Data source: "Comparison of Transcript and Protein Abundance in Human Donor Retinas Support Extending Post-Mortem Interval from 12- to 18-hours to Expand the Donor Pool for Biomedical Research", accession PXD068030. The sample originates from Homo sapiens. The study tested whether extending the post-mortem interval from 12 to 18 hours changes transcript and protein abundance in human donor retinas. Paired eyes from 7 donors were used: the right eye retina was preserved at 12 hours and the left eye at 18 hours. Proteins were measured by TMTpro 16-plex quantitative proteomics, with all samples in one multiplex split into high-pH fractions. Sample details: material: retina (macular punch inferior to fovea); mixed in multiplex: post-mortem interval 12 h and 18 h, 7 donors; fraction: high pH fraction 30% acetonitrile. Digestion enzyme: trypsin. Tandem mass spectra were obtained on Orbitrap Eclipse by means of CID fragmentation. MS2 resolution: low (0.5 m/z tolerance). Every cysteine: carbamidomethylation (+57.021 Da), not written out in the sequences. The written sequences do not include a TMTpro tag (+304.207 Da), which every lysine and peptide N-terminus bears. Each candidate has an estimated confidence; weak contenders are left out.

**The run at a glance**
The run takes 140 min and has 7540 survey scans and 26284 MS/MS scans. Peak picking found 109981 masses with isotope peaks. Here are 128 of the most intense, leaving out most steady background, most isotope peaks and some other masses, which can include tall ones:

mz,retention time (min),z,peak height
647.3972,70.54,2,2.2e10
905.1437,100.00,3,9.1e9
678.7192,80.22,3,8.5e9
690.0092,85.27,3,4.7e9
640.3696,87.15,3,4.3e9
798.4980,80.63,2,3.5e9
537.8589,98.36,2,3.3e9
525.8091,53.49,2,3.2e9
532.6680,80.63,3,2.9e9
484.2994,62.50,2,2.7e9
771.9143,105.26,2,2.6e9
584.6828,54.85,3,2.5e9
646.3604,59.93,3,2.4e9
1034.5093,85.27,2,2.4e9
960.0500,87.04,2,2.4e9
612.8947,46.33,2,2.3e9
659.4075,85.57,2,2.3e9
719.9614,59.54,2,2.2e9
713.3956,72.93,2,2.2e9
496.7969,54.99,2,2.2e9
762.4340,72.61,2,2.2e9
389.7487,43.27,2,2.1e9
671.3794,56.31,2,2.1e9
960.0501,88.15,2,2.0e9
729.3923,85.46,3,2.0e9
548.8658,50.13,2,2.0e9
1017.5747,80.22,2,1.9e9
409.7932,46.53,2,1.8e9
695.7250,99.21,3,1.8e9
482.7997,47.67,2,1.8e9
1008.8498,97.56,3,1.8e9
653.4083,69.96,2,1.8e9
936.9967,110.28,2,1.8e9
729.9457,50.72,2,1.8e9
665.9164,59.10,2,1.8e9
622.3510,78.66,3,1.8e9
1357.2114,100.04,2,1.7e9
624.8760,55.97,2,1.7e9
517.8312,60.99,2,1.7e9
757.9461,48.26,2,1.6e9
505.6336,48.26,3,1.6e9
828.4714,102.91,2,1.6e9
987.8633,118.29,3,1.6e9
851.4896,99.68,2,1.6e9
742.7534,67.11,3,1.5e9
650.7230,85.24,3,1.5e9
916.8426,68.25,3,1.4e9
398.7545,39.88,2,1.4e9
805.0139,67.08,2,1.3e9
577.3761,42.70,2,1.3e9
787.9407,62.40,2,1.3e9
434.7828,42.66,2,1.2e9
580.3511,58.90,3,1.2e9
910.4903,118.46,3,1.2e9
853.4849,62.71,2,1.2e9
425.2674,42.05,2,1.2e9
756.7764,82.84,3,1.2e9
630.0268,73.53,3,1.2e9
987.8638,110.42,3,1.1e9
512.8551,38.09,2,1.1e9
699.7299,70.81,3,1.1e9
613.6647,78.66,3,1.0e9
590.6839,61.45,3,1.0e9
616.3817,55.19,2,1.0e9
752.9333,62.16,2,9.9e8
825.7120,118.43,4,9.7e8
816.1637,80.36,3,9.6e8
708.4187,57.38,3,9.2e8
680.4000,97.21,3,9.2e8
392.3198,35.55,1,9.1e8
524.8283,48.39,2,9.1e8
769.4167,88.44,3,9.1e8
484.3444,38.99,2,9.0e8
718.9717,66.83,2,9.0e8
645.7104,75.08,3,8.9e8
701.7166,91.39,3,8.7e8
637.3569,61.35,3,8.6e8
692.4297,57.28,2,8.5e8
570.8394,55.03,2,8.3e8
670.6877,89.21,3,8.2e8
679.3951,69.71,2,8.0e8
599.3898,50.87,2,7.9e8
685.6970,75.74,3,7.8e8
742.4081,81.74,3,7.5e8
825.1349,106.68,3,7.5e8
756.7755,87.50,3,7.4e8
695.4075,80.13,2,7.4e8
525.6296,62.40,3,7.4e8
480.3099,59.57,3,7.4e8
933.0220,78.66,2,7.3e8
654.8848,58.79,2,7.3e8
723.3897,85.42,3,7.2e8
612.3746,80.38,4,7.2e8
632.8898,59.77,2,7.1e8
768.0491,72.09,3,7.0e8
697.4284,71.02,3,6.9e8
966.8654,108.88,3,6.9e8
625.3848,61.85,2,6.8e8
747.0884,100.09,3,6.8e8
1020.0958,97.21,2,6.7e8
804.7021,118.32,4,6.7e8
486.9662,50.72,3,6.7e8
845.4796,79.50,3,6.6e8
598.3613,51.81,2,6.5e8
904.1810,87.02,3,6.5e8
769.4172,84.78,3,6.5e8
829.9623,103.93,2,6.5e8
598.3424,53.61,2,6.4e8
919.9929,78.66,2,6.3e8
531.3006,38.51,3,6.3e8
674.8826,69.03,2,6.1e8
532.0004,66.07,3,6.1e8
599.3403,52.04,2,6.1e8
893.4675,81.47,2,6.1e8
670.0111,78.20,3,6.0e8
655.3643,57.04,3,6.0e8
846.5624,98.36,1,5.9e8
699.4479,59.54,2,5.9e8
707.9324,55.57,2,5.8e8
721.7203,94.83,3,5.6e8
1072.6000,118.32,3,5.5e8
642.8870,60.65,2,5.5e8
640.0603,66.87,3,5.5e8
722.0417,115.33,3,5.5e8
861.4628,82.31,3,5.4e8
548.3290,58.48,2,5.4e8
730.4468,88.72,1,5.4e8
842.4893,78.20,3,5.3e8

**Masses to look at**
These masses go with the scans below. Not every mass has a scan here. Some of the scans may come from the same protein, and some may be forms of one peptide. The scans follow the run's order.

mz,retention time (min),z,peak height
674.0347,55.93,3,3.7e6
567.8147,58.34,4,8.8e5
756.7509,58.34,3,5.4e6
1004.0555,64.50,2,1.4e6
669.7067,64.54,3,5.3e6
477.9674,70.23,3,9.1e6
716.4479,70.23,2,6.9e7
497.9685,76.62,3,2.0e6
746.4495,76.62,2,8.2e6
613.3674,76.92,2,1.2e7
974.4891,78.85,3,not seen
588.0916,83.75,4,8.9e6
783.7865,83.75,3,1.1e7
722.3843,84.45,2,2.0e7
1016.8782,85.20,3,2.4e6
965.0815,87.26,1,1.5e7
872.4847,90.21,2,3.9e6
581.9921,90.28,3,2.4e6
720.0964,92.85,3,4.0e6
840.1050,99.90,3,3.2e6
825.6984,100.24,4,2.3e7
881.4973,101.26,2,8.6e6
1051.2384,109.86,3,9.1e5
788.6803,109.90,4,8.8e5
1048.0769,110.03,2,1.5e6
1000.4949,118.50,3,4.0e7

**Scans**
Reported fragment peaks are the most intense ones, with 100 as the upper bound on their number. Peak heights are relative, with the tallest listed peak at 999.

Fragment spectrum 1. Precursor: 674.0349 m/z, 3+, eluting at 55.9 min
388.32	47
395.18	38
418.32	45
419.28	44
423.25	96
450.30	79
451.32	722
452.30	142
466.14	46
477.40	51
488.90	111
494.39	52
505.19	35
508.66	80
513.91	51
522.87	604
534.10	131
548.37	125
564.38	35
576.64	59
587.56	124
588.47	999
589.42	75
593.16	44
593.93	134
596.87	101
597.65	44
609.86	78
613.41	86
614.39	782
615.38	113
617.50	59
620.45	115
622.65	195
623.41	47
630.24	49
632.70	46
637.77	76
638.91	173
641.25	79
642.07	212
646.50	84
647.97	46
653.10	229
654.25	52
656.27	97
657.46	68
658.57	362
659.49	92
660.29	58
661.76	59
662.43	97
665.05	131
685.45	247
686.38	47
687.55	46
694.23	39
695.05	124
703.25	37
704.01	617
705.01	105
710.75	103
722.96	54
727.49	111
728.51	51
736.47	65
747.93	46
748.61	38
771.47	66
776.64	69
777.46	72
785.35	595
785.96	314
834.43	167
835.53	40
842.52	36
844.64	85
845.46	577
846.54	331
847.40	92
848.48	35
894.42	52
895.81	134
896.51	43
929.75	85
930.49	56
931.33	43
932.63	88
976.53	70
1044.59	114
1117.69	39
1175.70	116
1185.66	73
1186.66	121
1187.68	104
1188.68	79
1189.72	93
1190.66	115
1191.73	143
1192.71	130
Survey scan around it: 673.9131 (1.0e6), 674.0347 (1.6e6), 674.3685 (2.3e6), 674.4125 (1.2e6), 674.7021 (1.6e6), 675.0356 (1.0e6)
Fragment ions: 423.25: y4²⁺, 451.32: y1, 452.30: y1 M+1, 477.40: b2, 488.90: y5²⁺, 522.87: b8²⁺, 548.37: b3, 588.47: b9²⁺, 593.93: y7²⁺, 614.39: y2, 615.38: y2 M+1, 622.65: y8²⁺, 685.45: y3, 686.38: y3 M+1, 695.05: b11-H2O²⁺, 704.01: b11²⁺, 777.46: b5, 785.35: b12²⁺, 834.43: b6, 835.53: b6 M+1, 845.46: y4, 846.54: y4 M+1, 976.53: y5, 1044.59: b8, 1175.70: b9, 1186.66: y7, 1187.68: y7 M+1
Peptide: TAAQTGPLMCAYK, 99%

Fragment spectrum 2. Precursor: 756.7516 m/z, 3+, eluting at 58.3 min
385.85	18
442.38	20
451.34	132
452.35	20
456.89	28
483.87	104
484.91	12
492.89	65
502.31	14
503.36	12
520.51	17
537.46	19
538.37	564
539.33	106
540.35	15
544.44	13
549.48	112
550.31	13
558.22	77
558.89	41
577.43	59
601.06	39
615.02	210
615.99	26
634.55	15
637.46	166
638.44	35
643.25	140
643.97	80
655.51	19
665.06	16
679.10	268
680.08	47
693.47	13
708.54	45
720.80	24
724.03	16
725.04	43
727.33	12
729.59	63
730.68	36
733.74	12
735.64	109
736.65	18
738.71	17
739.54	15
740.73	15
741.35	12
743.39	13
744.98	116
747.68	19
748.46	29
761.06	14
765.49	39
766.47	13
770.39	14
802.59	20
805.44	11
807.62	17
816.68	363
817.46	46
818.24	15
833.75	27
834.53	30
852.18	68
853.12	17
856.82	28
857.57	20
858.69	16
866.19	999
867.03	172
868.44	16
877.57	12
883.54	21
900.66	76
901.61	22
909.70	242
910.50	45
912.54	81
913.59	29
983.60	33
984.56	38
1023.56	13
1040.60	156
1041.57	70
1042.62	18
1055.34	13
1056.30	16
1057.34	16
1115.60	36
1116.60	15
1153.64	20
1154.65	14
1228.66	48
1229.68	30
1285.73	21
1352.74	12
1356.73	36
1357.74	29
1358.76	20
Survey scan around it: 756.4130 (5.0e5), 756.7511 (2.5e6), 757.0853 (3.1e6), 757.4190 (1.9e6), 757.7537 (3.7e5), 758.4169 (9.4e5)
Fragment ions: 442.38: b6²⁺, 451.34: y1, 452.35: y1 M+1, 456.89: y5²⁺, 538.37: y2, 539.33: y2 M+1, 549.48: b8-H2O²⁺, 577.43: y8²⁺, 615.02: b9²⁺, 637.46: y3, 638.44: y3 M+1, 643.25: b10²⁺ or y9²⁺, 679.10: b11²⁺, 748.46: y4-NH3, 765.49: y4, 766.47: y4 M+1, 816.68: b13²⁺, 866.19: b14²⁺, 883.54: b6, 909.70: b15²⁺, 912.54: y5, 913.59: y5 M+1, 983.60: y6, 984.56: b7, 1040.60: y7, 1041.57: y7 M+1, 1115.60: b8, 1116.60: b8 M+1, 1153.64: y8, 1154.65: y8 M+1, 1228.66: b9, 1229.68: b9 M+1, 1285.73: b10, 1356.73: b11, 1357.74: b11 M+1
Peptide: GGHVDLTMLGAM[Oxidation]QVSK, 99%

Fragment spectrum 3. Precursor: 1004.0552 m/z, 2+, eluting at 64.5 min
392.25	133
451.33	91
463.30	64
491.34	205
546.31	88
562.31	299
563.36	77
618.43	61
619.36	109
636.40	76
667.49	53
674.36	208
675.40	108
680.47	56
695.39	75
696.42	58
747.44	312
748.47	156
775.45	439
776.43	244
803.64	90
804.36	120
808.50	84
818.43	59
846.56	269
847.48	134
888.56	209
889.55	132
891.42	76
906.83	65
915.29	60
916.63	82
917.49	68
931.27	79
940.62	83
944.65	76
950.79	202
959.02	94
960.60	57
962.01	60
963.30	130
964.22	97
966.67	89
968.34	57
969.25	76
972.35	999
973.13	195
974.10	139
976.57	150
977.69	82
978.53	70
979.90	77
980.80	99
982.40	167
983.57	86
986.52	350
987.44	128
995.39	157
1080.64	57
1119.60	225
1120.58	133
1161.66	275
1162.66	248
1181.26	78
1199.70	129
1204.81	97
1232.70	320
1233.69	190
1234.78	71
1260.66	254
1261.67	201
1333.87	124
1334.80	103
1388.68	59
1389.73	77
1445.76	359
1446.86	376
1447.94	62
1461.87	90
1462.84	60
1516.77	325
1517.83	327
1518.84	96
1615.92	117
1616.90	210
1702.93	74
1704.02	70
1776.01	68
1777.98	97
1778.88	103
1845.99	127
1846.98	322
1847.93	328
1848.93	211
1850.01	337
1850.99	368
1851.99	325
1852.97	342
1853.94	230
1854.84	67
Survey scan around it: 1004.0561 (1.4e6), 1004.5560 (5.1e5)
Fragment ions: 392.25: b1, 463.30: a2, 491.34: b2, 546.31: y6, 562.31: b3, 563.36: b3 M+1, 619.36: b4, 674.36: y8, 675.40: y8 M+1, 747.44: b5, 748.47: b5 M+1, 775.45: y9, 776.43: y9 M+1, 808.50: y17²⁺, 818.43: a6, 846.56: b6, 847.48: b6 M+1, 888.56: y10, 889.55: y10 M+1, 995.39: prec-H2O²⁺, 1119.60: b8, 1120.58: b8 M+1, 1161.66: y12, 1162.66: y12 M+1, 1232.70: b9, 1233.69: b9 M+1, 1260.66: y13, 1261.67: y13 M+1, 1333.87: b10, 1334.80: b10 M+1, 1388.68: y14, 1445.76: y15, 1446.86: y15 M+1, 1461.87: b12, 1462.84: b12 M+1, 1516.77: y16, 1517.83: y16 M+1, 1518.84: b13, 1615.92: y17, 1776.01: b16
Peptide: SVAGQVCLITGAGSGLGR, 99%

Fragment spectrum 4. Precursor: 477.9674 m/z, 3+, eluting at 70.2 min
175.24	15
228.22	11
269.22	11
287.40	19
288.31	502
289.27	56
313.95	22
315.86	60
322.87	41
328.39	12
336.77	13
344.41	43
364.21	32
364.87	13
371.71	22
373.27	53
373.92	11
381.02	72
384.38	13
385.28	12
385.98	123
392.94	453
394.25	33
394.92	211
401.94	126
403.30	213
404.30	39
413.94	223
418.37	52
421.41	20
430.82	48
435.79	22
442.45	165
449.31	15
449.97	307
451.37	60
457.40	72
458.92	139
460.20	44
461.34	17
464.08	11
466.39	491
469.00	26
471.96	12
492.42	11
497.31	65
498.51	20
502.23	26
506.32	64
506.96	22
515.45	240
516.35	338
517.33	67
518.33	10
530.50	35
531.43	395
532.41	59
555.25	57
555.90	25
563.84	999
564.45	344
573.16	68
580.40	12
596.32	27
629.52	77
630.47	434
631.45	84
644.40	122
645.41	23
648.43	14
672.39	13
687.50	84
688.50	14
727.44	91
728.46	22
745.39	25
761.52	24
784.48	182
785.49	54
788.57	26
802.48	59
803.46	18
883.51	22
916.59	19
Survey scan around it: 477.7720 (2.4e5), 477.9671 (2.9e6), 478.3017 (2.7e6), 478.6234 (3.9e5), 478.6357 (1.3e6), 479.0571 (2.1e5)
Fragment ions: 288.31: y2, 322.87: y5²⁺, 373.27: y6²⁺, 385.98: b5-H2O²⁺, 392.94: y7-H2O²⁺, 394.92: b5²⁺, 401.94: y7²⁺, 403.30: y3, 404.30: y3 M+1, 418.37: b1, 442.45: y8-H2O²⁺, 449.97: b6-H2O²⁺, 451.37: y8²⁺, 458.92: b6²⁺, 515.45: b7²⁺, 516.35: y4, 517.33: y4 M+1, 531.43: b2, 532.41: b2 M+1, 563.84: b8-H2O²⁺, 629.52: b9²⁺, 630.47: b3, 631.45: b3 M+1, 644.40: y5, 645.41: y5 M+1, 687.50: b4, 688.50: b4 M+1, 727.44: y6-H2O, 745.39: y6, 784.48: y7-H2O, 788.57: b5, 802.48: y7, 803.46: y7 M+1, 883.51: y8-H2O, 916.59: b6
Peptide: LLVGTQIDLR, 99%

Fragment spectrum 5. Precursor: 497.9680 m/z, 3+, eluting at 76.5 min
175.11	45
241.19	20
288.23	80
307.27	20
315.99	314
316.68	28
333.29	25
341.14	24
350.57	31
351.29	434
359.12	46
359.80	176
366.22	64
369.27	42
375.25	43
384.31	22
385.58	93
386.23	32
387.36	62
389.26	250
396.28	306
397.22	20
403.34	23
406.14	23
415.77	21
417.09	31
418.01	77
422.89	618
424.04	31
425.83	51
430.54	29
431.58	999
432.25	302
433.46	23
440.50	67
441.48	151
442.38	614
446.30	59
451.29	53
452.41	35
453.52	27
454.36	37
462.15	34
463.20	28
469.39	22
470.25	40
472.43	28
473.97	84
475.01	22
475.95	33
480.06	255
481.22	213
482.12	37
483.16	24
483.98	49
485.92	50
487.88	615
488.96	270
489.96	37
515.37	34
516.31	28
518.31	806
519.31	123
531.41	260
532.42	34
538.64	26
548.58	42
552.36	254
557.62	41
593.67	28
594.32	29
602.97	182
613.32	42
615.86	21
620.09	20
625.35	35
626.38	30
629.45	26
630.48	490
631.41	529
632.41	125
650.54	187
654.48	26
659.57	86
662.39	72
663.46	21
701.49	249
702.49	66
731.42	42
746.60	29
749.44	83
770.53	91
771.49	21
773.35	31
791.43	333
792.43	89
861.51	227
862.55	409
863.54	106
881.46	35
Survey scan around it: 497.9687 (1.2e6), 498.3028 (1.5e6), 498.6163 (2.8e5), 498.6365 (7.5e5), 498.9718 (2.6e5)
Fragment ions: 175.11: y1, 288.23: y2, 315.99: y5²⁺ or b3²⁺, 389.26: y3, 396.28: y6²⁺, 431.58: b5²⁺ or y7²⁺, 487.88: b6²⁺, 518.31: y4, 519.31: y4 M+1, 531.41: b2, 532.42: b2 M+1, 552.36: b7²⁺, 602.97: b8²⁺, 630.48: b3, 631.41: y5, 632.41: y5 M+1, 650.54: b9-H2O²⁺, 659.57: b9²⁺, 701.49: b4, 702.49: b4 M+1, 791.43: y6, 792.43: y6 M+1, 861.51: b5, 862.55: y7, 863.54: y7 M+1
Peptide: IIVACIETLR, 99%

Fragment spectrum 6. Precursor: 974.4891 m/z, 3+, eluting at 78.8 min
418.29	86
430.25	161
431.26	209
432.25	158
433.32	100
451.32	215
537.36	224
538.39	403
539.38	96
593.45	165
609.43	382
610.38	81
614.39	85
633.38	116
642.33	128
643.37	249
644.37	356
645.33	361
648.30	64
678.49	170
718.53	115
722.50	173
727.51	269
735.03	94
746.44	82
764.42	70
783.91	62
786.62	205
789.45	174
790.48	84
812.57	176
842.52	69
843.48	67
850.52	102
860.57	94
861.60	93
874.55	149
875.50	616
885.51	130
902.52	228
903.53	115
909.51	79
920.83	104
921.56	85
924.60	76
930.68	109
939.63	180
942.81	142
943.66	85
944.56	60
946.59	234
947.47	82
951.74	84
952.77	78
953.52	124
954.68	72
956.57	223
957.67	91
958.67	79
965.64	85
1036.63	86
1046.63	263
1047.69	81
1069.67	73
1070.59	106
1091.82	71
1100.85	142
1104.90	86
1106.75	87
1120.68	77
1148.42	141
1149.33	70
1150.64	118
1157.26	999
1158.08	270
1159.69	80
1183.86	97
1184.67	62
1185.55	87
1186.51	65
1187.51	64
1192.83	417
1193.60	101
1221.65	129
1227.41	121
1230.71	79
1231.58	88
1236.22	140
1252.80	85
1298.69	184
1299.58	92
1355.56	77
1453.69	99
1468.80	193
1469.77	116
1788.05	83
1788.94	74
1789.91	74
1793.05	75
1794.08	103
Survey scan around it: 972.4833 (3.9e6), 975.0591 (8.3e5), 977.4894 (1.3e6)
Fragment ions: 418.29: b1, 451.32: y1, 538.39: y2, 539.38: y2 M+1, 609.43: y3, 610.38: y3 M+1, 633.38: b3, 718.53: y11-H2O²⁺, 722.50: y4, 727.51: y11²⁺, 735.03: b10²⁺, 746.44: b4-H2O, 764.42: b4, 783.91: y12²⁺, 812.57: y13²⁺, 850.52: y5, 924.60: b5, 942.81: y15²⁺, 965.64: y6, 1036.63: y7, 1100.85: b17²⁺, 1150.64: y8, 1157.26: b18²⁺, 1185.55: b7, 1186.51: b7 M+1, 1192.83: b19²⁺, 1236.22: b20²⁺, 1252.80: y20²⁺, 1298.69: b8, 1299.58: b8 M+1, 1355.56: b9, 1453.69: y11, 1468.80: b10, 1469.77: b10 M+1
Peptide: ISQMCNM[Oxidation]LGLGDMNADQLASK, 95%; else ISQM[Oxidation]CNMLGLGDMNADQLASK, 5%
Localization is not certain.

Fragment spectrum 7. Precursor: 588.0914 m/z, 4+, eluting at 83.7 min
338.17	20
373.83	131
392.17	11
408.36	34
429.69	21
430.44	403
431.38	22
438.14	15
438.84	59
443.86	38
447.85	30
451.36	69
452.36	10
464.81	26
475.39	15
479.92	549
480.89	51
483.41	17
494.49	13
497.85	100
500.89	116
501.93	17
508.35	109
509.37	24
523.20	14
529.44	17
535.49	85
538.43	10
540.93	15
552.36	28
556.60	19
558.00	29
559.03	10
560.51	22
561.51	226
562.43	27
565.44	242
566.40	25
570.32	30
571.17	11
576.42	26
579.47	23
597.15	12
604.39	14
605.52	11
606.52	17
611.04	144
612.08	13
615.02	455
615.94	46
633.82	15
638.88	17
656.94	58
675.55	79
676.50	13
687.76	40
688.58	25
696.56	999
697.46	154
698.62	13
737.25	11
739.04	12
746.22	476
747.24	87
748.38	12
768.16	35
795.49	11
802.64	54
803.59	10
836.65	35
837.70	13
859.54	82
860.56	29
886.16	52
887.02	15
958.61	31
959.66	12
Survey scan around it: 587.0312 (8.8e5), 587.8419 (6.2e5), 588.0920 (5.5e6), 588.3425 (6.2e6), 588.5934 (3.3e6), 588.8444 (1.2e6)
Fragment ions: 373.83: b5²⁺, 430.44: b6²⁺, 451.36: y1, 452.36: y1 M+1, 479.92: b7²⁺, 497.85: y11³⁺, 500.89: y7²⁺, 508.35: y2, 509.37: y2 M+1, 535.49: y12³⁺, 561.51: b8²⁺, 565.44: y8²⁺, 576.42: a3, 579.47: y3, 611.04: b9²⁺, 615.02: y9²⁺, 696.56: y10²⁺, 746.22: y11²⁺, 802.64: y12²⁺, 836.65: b13²⁺, 859.54: b6, 860.56: b6 M+1, 886.16: b14²⁺, 958.61: b7, 959.66: b7 M+1
Peptide: GLEAALVYVENAHVAGK, 99%

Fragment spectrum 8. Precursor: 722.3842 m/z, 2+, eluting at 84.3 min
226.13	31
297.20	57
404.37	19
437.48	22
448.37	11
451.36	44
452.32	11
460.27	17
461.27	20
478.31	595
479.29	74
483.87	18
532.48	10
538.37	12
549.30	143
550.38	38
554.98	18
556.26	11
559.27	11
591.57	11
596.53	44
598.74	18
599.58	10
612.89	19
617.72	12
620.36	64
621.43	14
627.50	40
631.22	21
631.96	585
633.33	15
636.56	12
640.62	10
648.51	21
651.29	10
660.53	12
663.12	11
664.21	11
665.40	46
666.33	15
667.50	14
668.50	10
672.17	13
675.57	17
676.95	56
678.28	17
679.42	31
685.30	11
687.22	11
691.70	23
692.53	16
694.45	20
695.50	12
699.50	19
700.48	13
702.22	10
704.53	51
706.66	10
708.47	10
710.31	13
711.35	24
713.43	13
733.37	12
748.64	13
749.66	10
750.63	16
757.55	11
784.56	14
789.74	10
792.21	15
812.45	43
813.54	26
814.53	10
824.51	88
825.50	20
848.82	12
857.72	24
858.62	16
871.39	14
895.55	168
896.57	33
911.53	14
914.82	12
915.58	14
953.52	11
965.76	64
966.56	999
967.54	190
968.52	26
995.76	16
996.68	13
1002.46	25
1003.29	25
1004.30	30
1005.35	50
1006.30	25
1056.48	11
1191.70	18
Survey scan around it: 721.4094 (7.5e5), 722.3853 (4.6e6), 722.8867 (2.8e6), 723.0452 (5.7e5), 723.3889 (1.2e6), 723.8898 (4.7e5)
Fragment ions: 478.31: y4, 479.29: y4 M+1, 549.30: y5, 550.38: y5 M+1, 620.36: y6, 621.43: y6 M+1, 711.35: b3, 824.51: b4, 825.50: b4 M+1, 895.55: b5, 896.57: b5 M+1, 966.56: b6, 967.54: b6 M+1
Peptide: YGWLAAPQAY, 99%

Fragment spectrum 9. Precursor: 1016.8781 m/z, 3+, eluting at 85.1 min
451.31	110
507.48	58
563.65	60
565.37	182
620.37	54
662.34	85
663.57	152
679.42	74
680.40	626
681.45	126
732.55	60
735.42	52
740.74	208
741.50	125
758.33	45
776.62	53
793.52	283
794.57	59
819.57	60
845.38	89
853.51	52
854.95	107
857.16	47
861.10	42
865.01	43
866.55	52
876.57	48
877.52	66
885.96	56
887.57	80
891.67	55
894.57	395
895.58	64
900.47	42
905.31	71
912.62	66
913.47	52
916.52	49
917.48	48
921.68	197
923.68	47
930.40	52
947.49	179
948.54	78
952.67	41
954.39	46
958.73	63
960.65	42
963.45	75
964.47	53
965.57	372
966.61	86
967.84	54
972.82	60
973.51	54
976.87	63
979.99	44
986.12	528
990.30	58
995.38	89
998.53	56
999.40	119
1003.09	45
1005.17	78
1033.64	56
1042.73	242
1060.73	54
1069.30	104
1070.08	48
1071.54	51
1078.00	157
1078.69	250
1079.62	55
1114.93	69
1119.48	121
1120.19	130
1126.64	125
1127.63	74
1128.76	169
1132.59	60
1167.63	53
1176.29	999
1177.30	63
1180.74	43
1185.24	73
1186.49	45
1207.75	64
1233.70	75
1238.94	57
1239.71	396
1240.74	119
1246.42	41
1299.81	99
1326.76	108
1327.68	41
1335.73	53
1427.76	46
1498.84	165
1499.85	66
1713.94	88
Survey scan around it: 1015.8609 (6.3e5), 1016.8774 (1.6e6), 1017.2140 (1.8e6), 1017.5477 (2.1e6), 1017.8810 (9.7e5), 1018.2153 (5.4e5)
Fragment ions: 451.31: y1, 565.37: y2, 662.34: y3-H2O, 680.40: y3, 681.45: y3 M+1, 793.52: y4, 794.57: y4 M+1, 866.55: b5, 876.57: y5-H2O, 877.52: y5-NH3, 894.57: y5, 895.58: y5 M+1, 921.68: b14²⁺, 947.49: y6-H2O, 965.57: y6, 966.61: y6 M+1, 986.12: b15²⁺, 1042.73: b16²⁺, 1060.73: y7-H2O, 1069.30: b17-H2O²⁺, 1078.00: b17²⁺, 1078.69: y7, 1079.62: y7 M+1, 1126.64: b7, 1127.63: b7 M+1, 1128.76: b18²⁺, 1176.29: b19-H2O²⁺, 1185.24: b19²⁺, 1207.75: y8, 1239.71: b8, 1240.74: b8 M+1, 1299.81: b21²⁺, 1326.76: b9, 1327.68: b9 M+1, 1335.73: y9, 1427.76: b10, 1498.84: b11, 1499.85: b11 M+1, 1713.94: b13
Peptide: TQMNSFLLSTASQQEIATLDNK, 99%

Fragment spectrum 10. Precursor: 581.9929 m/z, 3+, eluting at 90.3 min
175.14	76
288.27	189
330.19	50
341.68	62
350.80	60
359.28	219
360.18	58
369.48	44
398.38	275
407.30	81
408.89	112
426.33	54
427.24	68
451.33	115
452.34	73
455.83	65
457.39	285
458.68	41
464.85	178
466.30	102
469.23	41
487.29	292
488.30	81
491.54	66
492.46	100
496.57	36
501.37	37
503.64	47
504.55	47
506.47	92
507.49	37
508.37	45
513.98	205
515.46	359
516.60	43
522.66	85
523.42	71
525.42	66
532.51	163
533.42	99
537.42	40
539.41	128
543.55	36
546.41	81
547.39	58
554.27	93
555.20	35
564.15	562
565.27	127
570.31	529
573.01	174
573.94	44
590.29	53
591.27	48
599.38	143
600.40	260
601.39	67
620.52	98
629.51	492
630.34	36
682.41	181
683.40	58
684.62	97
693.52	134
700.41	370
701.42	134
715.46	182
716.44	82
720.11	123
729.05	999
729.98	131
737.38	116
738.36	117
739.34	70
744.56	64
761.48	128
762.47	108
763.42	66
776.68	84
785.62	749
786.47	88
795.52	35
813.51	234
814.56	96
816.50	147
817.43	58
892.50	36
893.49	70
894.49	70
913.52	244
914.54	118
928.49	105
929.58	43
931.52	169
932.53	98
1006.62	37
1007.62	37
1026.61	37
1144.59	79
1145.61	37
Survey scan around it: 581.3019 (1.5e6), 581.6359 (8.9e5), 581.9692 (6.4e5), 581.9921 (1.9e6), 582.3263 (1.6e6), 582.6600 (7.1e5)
Fragment ions: 175.14: y1, 288.27: y2, 359.28: y3, 360.18: y3 M+1, 408.89: y7²⁺, 457.39: y8-H2O²⁺, 466.30: y8²⁺, 487.29: y4, 488.30: y4 M+1, 506.47: b6-H2O²⁺, 513.98: y9-H2O²⁺, 515.46: b6²⁺, 573.01: b7²⁺, 599.38: b2, 600.40: y5, 601.39: y5 M+1, 620.52: b8-H2O²⁺, 629.51: b8²⁺, 682.41: b3-H2O, 683.40: b3-H2O M+1, 684.62: b9-H2O²⁺, 693.52: b9²⁺, 700.41: b3, 701.42: b3 M+1, 715.46: y6, 716.44: y6 M+1, 720.11: b10-H2O²⁺, 729.05: b10²⁺, 776.68: b11-H2O²⁺, 785.62: b11²⁺, 795.52: b4-H2O, 813.51: b4, 814.56: b4 M+1, 816.50: y7, 817.43: y7 M+1, 913.52: y8-H2O, 914.54: y8-H2O M+1, 928.49: b5, 929.58: b5 M+1, 931.52: y8, 932.53: y8 M+1, 1026.61: y9-H2O, 1144.59: b7
Peptide: FFTLDTDLQALR, 99%

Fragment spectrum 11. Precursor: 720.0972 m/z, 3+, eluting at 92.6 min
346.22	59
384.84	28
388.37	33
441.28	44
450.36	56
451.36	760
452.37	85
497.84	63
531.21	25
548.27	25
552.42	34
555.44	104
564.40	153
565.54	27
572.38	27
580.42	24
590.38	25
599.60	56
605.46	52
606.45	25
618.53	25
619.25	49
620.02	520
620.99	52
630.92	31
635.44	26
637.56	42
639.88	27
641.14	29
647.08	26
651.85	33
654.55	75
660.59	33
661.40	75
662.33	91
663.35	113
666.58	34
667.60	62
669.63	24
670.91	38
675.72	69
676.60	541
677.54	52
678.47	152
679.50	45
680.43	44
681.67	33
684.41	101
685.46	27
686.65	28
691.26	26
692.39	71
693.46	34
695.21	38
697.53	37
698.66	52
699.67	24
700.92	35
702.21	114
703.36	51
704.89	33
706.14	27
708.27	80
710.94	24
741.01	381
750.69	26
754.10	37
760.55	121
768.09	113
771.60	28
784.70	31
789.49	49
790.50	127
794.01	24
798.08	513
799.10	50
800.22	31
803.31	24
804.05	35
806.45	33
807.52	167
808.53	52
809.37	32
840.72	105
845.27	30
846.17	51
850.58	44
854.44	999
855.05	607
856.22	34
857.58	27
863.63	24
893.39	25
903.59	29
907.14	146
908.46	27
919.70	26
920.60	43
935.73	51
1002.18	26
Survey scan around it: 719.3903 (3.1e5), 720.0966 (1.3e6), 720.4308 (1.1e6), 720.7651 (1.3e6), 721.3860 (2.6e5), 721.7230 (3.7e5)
Fragment ions: 451.36: y1, 452.37: y1 M+1, 555.44: b7²⁺, 564.40: y2, 565.54: y2 M+1, 620.02: b8²⁺, 676.60: b9²⁺, 678.47: y3, 679.50: y3 M+1, 741.01: b10²⁺, 790.50: y4-NH3, 798.08: b11²⁺, 807.52: y4, 808.53: y4 M+1, 854.44: b12²⁺, 920.60: y5
Peptide: HVLNLLDEIENIK, 99%

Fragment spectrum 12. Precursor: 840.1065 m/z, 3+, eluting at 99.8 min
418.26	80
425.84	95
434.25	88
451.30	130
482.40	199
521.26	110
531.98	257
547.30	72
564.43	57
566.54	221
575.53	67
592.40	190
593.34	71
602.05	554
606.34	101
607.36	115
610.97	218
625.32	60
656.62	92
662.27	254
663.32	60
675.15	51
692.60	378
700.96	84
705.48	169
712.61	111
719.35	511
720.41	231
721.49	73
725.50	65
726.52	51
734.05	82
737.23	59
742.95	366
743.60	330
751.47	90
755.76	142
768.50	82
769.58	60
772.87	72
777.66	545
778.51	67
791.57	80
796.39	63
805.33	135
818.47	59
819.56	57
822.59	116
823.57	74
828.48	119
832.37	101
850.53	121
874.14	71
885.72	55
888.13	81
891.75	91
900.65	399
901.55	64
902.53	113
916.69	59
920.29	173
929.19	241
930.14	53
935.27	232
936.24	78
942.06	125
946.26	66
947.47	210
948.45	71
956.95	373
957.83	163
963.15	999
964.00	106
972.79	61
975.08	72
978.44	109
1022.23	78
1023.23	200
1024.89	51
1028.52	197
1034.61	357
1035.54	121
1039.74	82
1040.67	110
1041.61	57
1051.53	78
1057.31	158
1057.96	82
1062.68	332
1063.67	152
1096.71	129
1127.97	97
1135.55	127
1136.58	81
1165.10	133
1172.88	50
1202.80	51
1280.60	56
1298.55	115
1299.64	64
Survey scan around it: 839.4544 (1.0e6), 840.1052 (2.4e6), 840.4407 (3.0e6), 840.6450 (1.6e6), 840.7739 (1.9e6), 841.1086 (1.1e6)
Fragment ions: 418.26: y3, 547.30: y4, 662.27: y5, 663.32: y5 M+1, 692.60: b10²⁺, 719.35: y6, 720.41: y6 M+1, 734.05: b11-H2O²⁺, 742.95: b11²⁺, 751.47: b4, 777.66: b12-H2O²⁺, 822.59: a5, 832.37: y7, 850.53: b5, 900.65: b14²⁺, 929.19: b15²⁺, 947.47: y8, 948.45: y8 M+1, 1034.61: y9, 1035.54: y9 M+1, 1057.96: y19²⁺, 1062.68: b7, 1063.67: b7 M+1, 1135.55: y10, 1136.58: y10 M+1, 1202.80: b9-H2O, 1280.60: y11-H2O, 1298.55: y11, 1299.64: y11 M+1
Peptide: VYAIVLVSAYTSDLGDENER, 99%

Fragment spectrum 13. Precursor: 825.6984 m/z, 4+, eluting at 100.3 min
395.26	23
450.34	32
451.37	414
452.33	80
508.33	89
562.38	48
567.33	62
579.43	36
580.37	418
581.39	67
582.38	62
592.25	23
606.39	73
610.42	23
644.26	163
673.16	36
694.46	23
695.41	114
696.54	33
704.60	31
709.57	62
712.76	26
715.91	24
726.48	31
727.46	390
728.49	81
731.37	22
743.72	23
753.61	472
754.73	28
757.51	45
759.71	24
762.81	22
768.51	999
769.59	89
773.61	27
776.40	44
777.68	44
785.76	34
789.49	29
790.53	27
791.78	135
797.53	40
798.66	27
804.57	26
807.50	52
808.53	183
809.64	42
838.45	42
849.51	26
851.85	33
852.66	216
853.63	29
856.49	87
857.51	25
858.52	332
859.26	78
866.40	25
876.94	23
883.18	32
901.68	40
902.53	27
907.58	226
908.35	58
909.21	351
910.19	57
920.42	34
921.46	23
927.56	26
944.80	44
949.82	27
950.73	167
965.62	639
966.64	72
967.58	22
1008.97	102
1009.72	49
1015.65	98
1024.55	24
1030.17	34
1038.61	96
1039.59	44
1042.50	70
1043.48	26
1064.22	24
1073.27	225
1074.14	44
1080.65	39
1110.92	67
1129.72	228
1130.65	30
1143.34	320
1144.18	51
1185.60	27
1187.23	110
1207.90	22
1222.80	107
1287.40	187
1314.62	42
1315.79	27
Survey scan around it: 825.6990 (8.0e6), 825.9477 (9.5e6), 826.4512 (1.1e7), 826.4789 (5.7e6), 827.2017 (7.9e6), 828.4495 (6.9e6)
Fragment ions: 451.37: y1, 452.33: y1 M+1, 580.37: y2, 581.39: y2 M+1, 727.46: y3, 728.49: y3 M+1, 768.51: b7²⁺, 852.66: b9²⁺, 856.49: y4, 857.51: y4 M+1, 909.21: b10²⁺, 927.56: y5, 965.62: b11²⁺, 1008.97: b12²⁺, 1042.50: y6, 1043.48: y6 M+1, 1073.27: b13²⁺, 1129.72: b14²⁺, 1187.23: b15²⁺, 1222.80: b16²⁺, 1287.40: b17²⁺
Peptide: MFFEDEKPALLSQIDAEFEK, 99%

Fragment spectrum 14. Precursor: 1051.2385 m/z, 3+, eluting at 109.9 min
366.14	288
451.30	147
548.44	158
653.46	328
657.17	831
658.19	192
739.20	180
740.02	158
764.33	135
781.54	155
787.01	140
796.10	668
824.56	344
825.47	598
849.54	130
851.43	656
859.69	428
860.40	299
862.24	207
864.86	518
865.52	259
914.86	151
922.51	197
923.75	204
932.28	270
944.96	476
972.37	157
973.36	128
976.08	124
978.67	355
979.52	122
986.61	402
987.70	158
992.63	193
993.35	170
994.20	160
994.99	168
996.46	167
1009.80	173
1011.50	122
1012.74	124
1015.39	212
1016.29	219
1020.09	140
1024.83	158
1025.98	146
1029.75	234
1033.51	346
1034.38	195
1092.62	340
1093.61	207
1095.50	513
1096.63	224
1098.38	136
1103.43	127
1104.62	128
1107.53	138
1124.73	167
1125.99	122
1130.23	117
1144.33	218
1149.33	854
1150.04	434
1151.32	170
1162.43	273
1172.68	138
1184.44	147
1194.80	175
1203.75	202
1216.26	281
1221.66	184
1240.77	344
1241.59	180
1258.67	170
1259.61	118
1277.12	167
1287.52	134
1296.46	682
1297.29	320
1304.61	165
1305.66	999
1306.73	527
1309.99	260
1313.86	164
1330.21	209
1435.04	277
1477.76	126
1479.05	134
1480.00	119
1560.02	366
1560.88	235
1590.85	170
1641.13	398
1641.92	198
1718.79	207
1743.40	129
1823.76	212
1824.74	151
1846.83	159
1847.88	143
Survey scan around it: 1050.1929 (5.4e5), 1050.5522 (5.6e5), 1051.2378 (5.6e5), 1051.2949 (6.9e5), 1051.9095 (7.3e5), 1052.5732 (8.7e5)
Fragment ions: 451.30: y1, 548.44: y7²⁺ or y2-H2O, 653.46: y9²⁺, 781.54: y12²⁺, 787.01: b11-H2O²⁺, 796.10: b11²⁺, 824.56: b12²⁺, 851.43: y5, 859.69: b13²⁺, 922.51: b5, 972.37: b15²⁺, 993.35: b6, 1020.09: b16-H2O²⁺, 1092.62: b7, 1093.61: b7 M+1, 1095.50: y7, 1096.63: y7 M+1, 1151.32: b18²⁺, 1221.66: b8, 1305.66: y9, 1306.73: y9 M+1, 1477.76: b10, 1590.85: b11, 1718.79: b13, 1846.83: b14, 1847.88: b14 M+1
Peptide: FDLEIAVEQQLGAQPLPFPGMDK, 90%

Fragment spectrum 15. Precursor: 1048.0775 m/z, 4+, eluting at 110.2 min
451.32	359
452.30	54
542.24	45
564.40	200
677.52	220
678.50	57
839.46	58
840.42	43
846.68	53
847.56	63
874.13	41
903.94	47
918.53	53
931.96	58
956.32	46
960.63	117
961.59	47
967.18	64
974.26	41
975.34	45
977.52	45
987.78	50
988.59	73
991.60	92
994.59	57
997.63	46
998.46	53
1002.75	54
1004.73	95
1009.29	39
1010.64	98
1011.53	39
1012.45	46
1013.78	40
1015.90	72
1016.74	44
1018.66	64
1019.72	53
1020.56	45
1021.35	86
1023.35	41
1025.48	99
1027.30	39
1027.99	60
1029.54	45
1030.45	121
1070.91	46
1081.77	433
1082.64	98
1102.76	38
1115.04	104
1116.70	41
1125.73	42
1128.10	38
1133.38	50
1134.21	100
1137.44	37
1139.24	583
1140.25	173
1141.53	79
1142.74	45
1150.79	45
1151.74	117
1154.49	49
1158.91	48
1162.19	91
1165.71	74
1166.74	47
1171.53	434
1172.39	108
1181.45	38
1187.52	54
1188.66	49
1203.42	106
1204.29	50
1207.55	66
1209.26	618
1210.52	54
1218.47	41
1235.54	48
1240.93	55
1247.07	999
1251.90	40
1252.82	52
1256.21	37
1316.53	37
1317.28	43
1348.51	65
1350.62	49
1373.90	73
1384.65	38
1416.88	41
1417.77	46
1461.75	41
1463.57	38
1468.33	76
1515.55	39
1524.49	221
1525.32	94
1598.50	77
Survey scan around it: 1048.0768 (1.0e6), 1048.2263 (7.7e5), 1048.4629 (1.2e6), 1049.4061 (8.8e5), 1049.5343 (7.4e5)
Fragment ions: 451.32: y1, 452.30: y1 M+1, 564.40: y2, 677.52: y3, 847.56: y5, 960.63: b11²⁺, 994.59: y6, 1025.48: b12²⁺, 1081.77: b13²⁺, 1139.24: b14²⁺ or y24³⁺, 1524.49: b21²⁺
Peptide: EINLQDIKEDLELDPEENSTLFM[Oxidation]GILIK as its M+1 isotope, 70%; else EIN[Deamidated]LQDIKEDLELDPEENSTLFM[Oxidation]GILIK, 10%; else EINLQDIKEDLELDPEEN[Deamidated]STLFM[Oxidation]GILIK, 5%; else anything else, 15%

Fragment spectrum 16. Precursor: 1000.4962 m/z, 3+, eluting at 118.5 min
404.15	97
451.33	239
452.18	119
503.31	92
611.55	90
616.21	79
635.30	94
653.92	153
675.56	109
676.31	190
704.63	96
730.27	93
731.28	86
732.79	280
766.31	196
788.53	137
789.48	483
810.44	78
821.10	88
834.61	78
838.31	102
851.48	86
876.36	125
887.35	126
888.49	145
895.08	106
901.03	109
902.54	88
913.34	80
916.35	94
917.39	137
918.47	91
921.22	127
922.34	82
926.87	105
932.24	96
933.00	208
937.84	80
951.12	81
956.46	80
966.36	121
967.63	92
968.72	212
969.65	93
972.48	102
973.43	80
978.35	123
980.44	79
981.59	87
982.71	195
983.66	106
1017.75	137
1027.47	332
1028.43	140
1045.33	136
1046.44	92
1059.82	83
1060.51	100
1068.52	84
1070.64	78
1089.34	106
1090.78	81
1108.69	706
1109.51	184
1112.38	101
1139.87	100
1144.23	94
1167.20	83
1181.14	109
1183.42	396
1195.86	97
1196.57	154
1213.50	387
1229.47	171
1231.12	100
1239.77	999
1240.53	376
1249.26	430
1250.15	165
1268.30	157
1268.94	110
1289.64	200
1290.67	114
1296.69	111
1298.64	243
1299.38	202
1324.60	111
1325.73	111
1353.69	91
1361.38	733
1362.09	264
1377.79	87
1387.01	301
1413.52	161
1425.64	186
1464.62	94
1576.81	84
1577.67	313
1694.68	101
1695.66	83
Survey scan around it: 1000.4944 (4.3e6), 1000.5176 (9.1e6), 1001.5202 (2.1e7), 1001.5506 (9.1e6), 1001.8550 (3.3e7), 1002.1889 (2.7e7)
Fragment ions: 635.30: y6, 766.31: y7, 966.36: y9, 1017.75: b15²⁺, 1027.47: b6, 1028.43: b6 M+1, 1108.69: b17-H2O²⁺, 1183.42: b18²⁺, 1239.77: b19²⁺, 1268.30: b20²⁺, 1296.69: b21²⁺ or a9, 1299.38: y12, 1324.60: b9, 1325.73: b9 M+1, 1361.38: b22²⁺, 1413.52: y13
Peptide: FPSEYVPTVFDNYAVTVMIGGEPY, 90%

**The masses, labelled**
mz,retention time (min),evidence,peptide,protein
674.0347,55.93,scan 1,TAAQTGPLMCAYK,PITPNM1
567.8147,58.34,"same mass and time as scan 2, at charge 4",GGHVDLTMLGAM[Oxidation]QVSK,OXCT1
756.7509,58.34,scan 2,GGHVDLTMLGAM[Oxidation]QVSK,OXCT1
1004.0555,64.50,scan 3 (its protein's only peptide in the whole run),SVAGQVCLITGAGSGLGR,RDH10 (rests on one peptide)
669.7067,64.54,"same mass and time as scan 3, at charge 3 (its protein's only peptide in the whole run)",SVAGQVCLITGAGSGLGR,RDH10 (rests on one peptide)
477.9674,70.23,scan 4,LLVGTQIDLR,CDC42
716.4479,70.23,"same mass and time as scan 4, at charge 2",LLVGTQIDLR,CDC42
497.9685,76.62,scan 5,IIVACIETLR,CKAP5
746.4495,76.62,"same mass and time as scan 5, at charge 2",IIVACIETLR,CKAP5
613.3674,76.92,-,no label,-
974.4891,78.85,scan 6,ISQMCNM[Oxidation]LGLGDMNADQLASK (site uncertain),GET3
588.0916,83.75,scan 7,GLEAALVYVENAHVAGK,CKAP5
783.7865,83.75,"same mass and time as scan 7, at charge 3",GLEAALVYVENAHVAGK,CKAP5
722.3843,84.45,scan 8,YGWLAAPQAY,GBE1
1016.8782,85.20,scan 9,TQMNSFLLSTASQQEIATLDNK,SMARCD1
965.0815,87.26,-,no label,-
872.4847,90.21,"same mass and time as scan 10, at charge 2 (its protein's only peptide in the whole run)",FFTLDTDLQALR,PLCL1 (rests on one peptide)
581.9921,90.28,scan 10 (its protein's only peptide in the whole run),FFTLDTDLQALR,PLCL1 (rests on one peptide)
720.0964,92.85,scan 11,HVLNLLDEIENIK,EXOC4
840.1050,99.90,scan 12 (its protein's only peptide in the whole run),VYAIVLVSAYTSDLGDENER,RBBP9 (rests on one peptide)
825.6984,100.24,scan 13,MFFEDEKPALLSQIDAEFEK,CKAP5
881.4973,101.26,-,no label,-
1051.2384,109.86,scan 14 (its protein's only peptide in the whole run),FDLEIAVEQQLGAQPLPFPGMDK,CPSF4 (rests on one peptide)
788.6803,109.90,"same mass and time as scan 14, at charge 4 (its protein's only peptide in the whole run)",FDLEIAVEQQLGAQPLPFPGMDK,CPSF4 (rests on one peptide)
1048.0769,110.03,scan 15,EINLQDIKEDLELDPEENSTLFM[Oxidation]GILIK as its M+1 isotope (modification uncertain),EXOC4
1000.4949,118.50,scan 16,FPSEYVPTVFDNYAVTVMIGGEPY,CDC42

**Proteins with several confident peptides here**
- Scans 4 and 16: 2 peptides of Cell division control protein 42 homolog (CDC42, P60953). These scans cover residues 28-51 and 111-120 of its 191 residues.
- Scans 5, 7 and 13: 3 peptides of Cytoskeleton-associated protein 5 (CKAP5, Q14008). These scans cover residues 68-84, 140-149 and 792-811 of its 2032 residues.
- Scans 11 and 15: 2 peptides of Exocyst complex component 4 (EXOC4, Q96A65). These scans cover residues 123-135 and 257-284 of its 974 residues.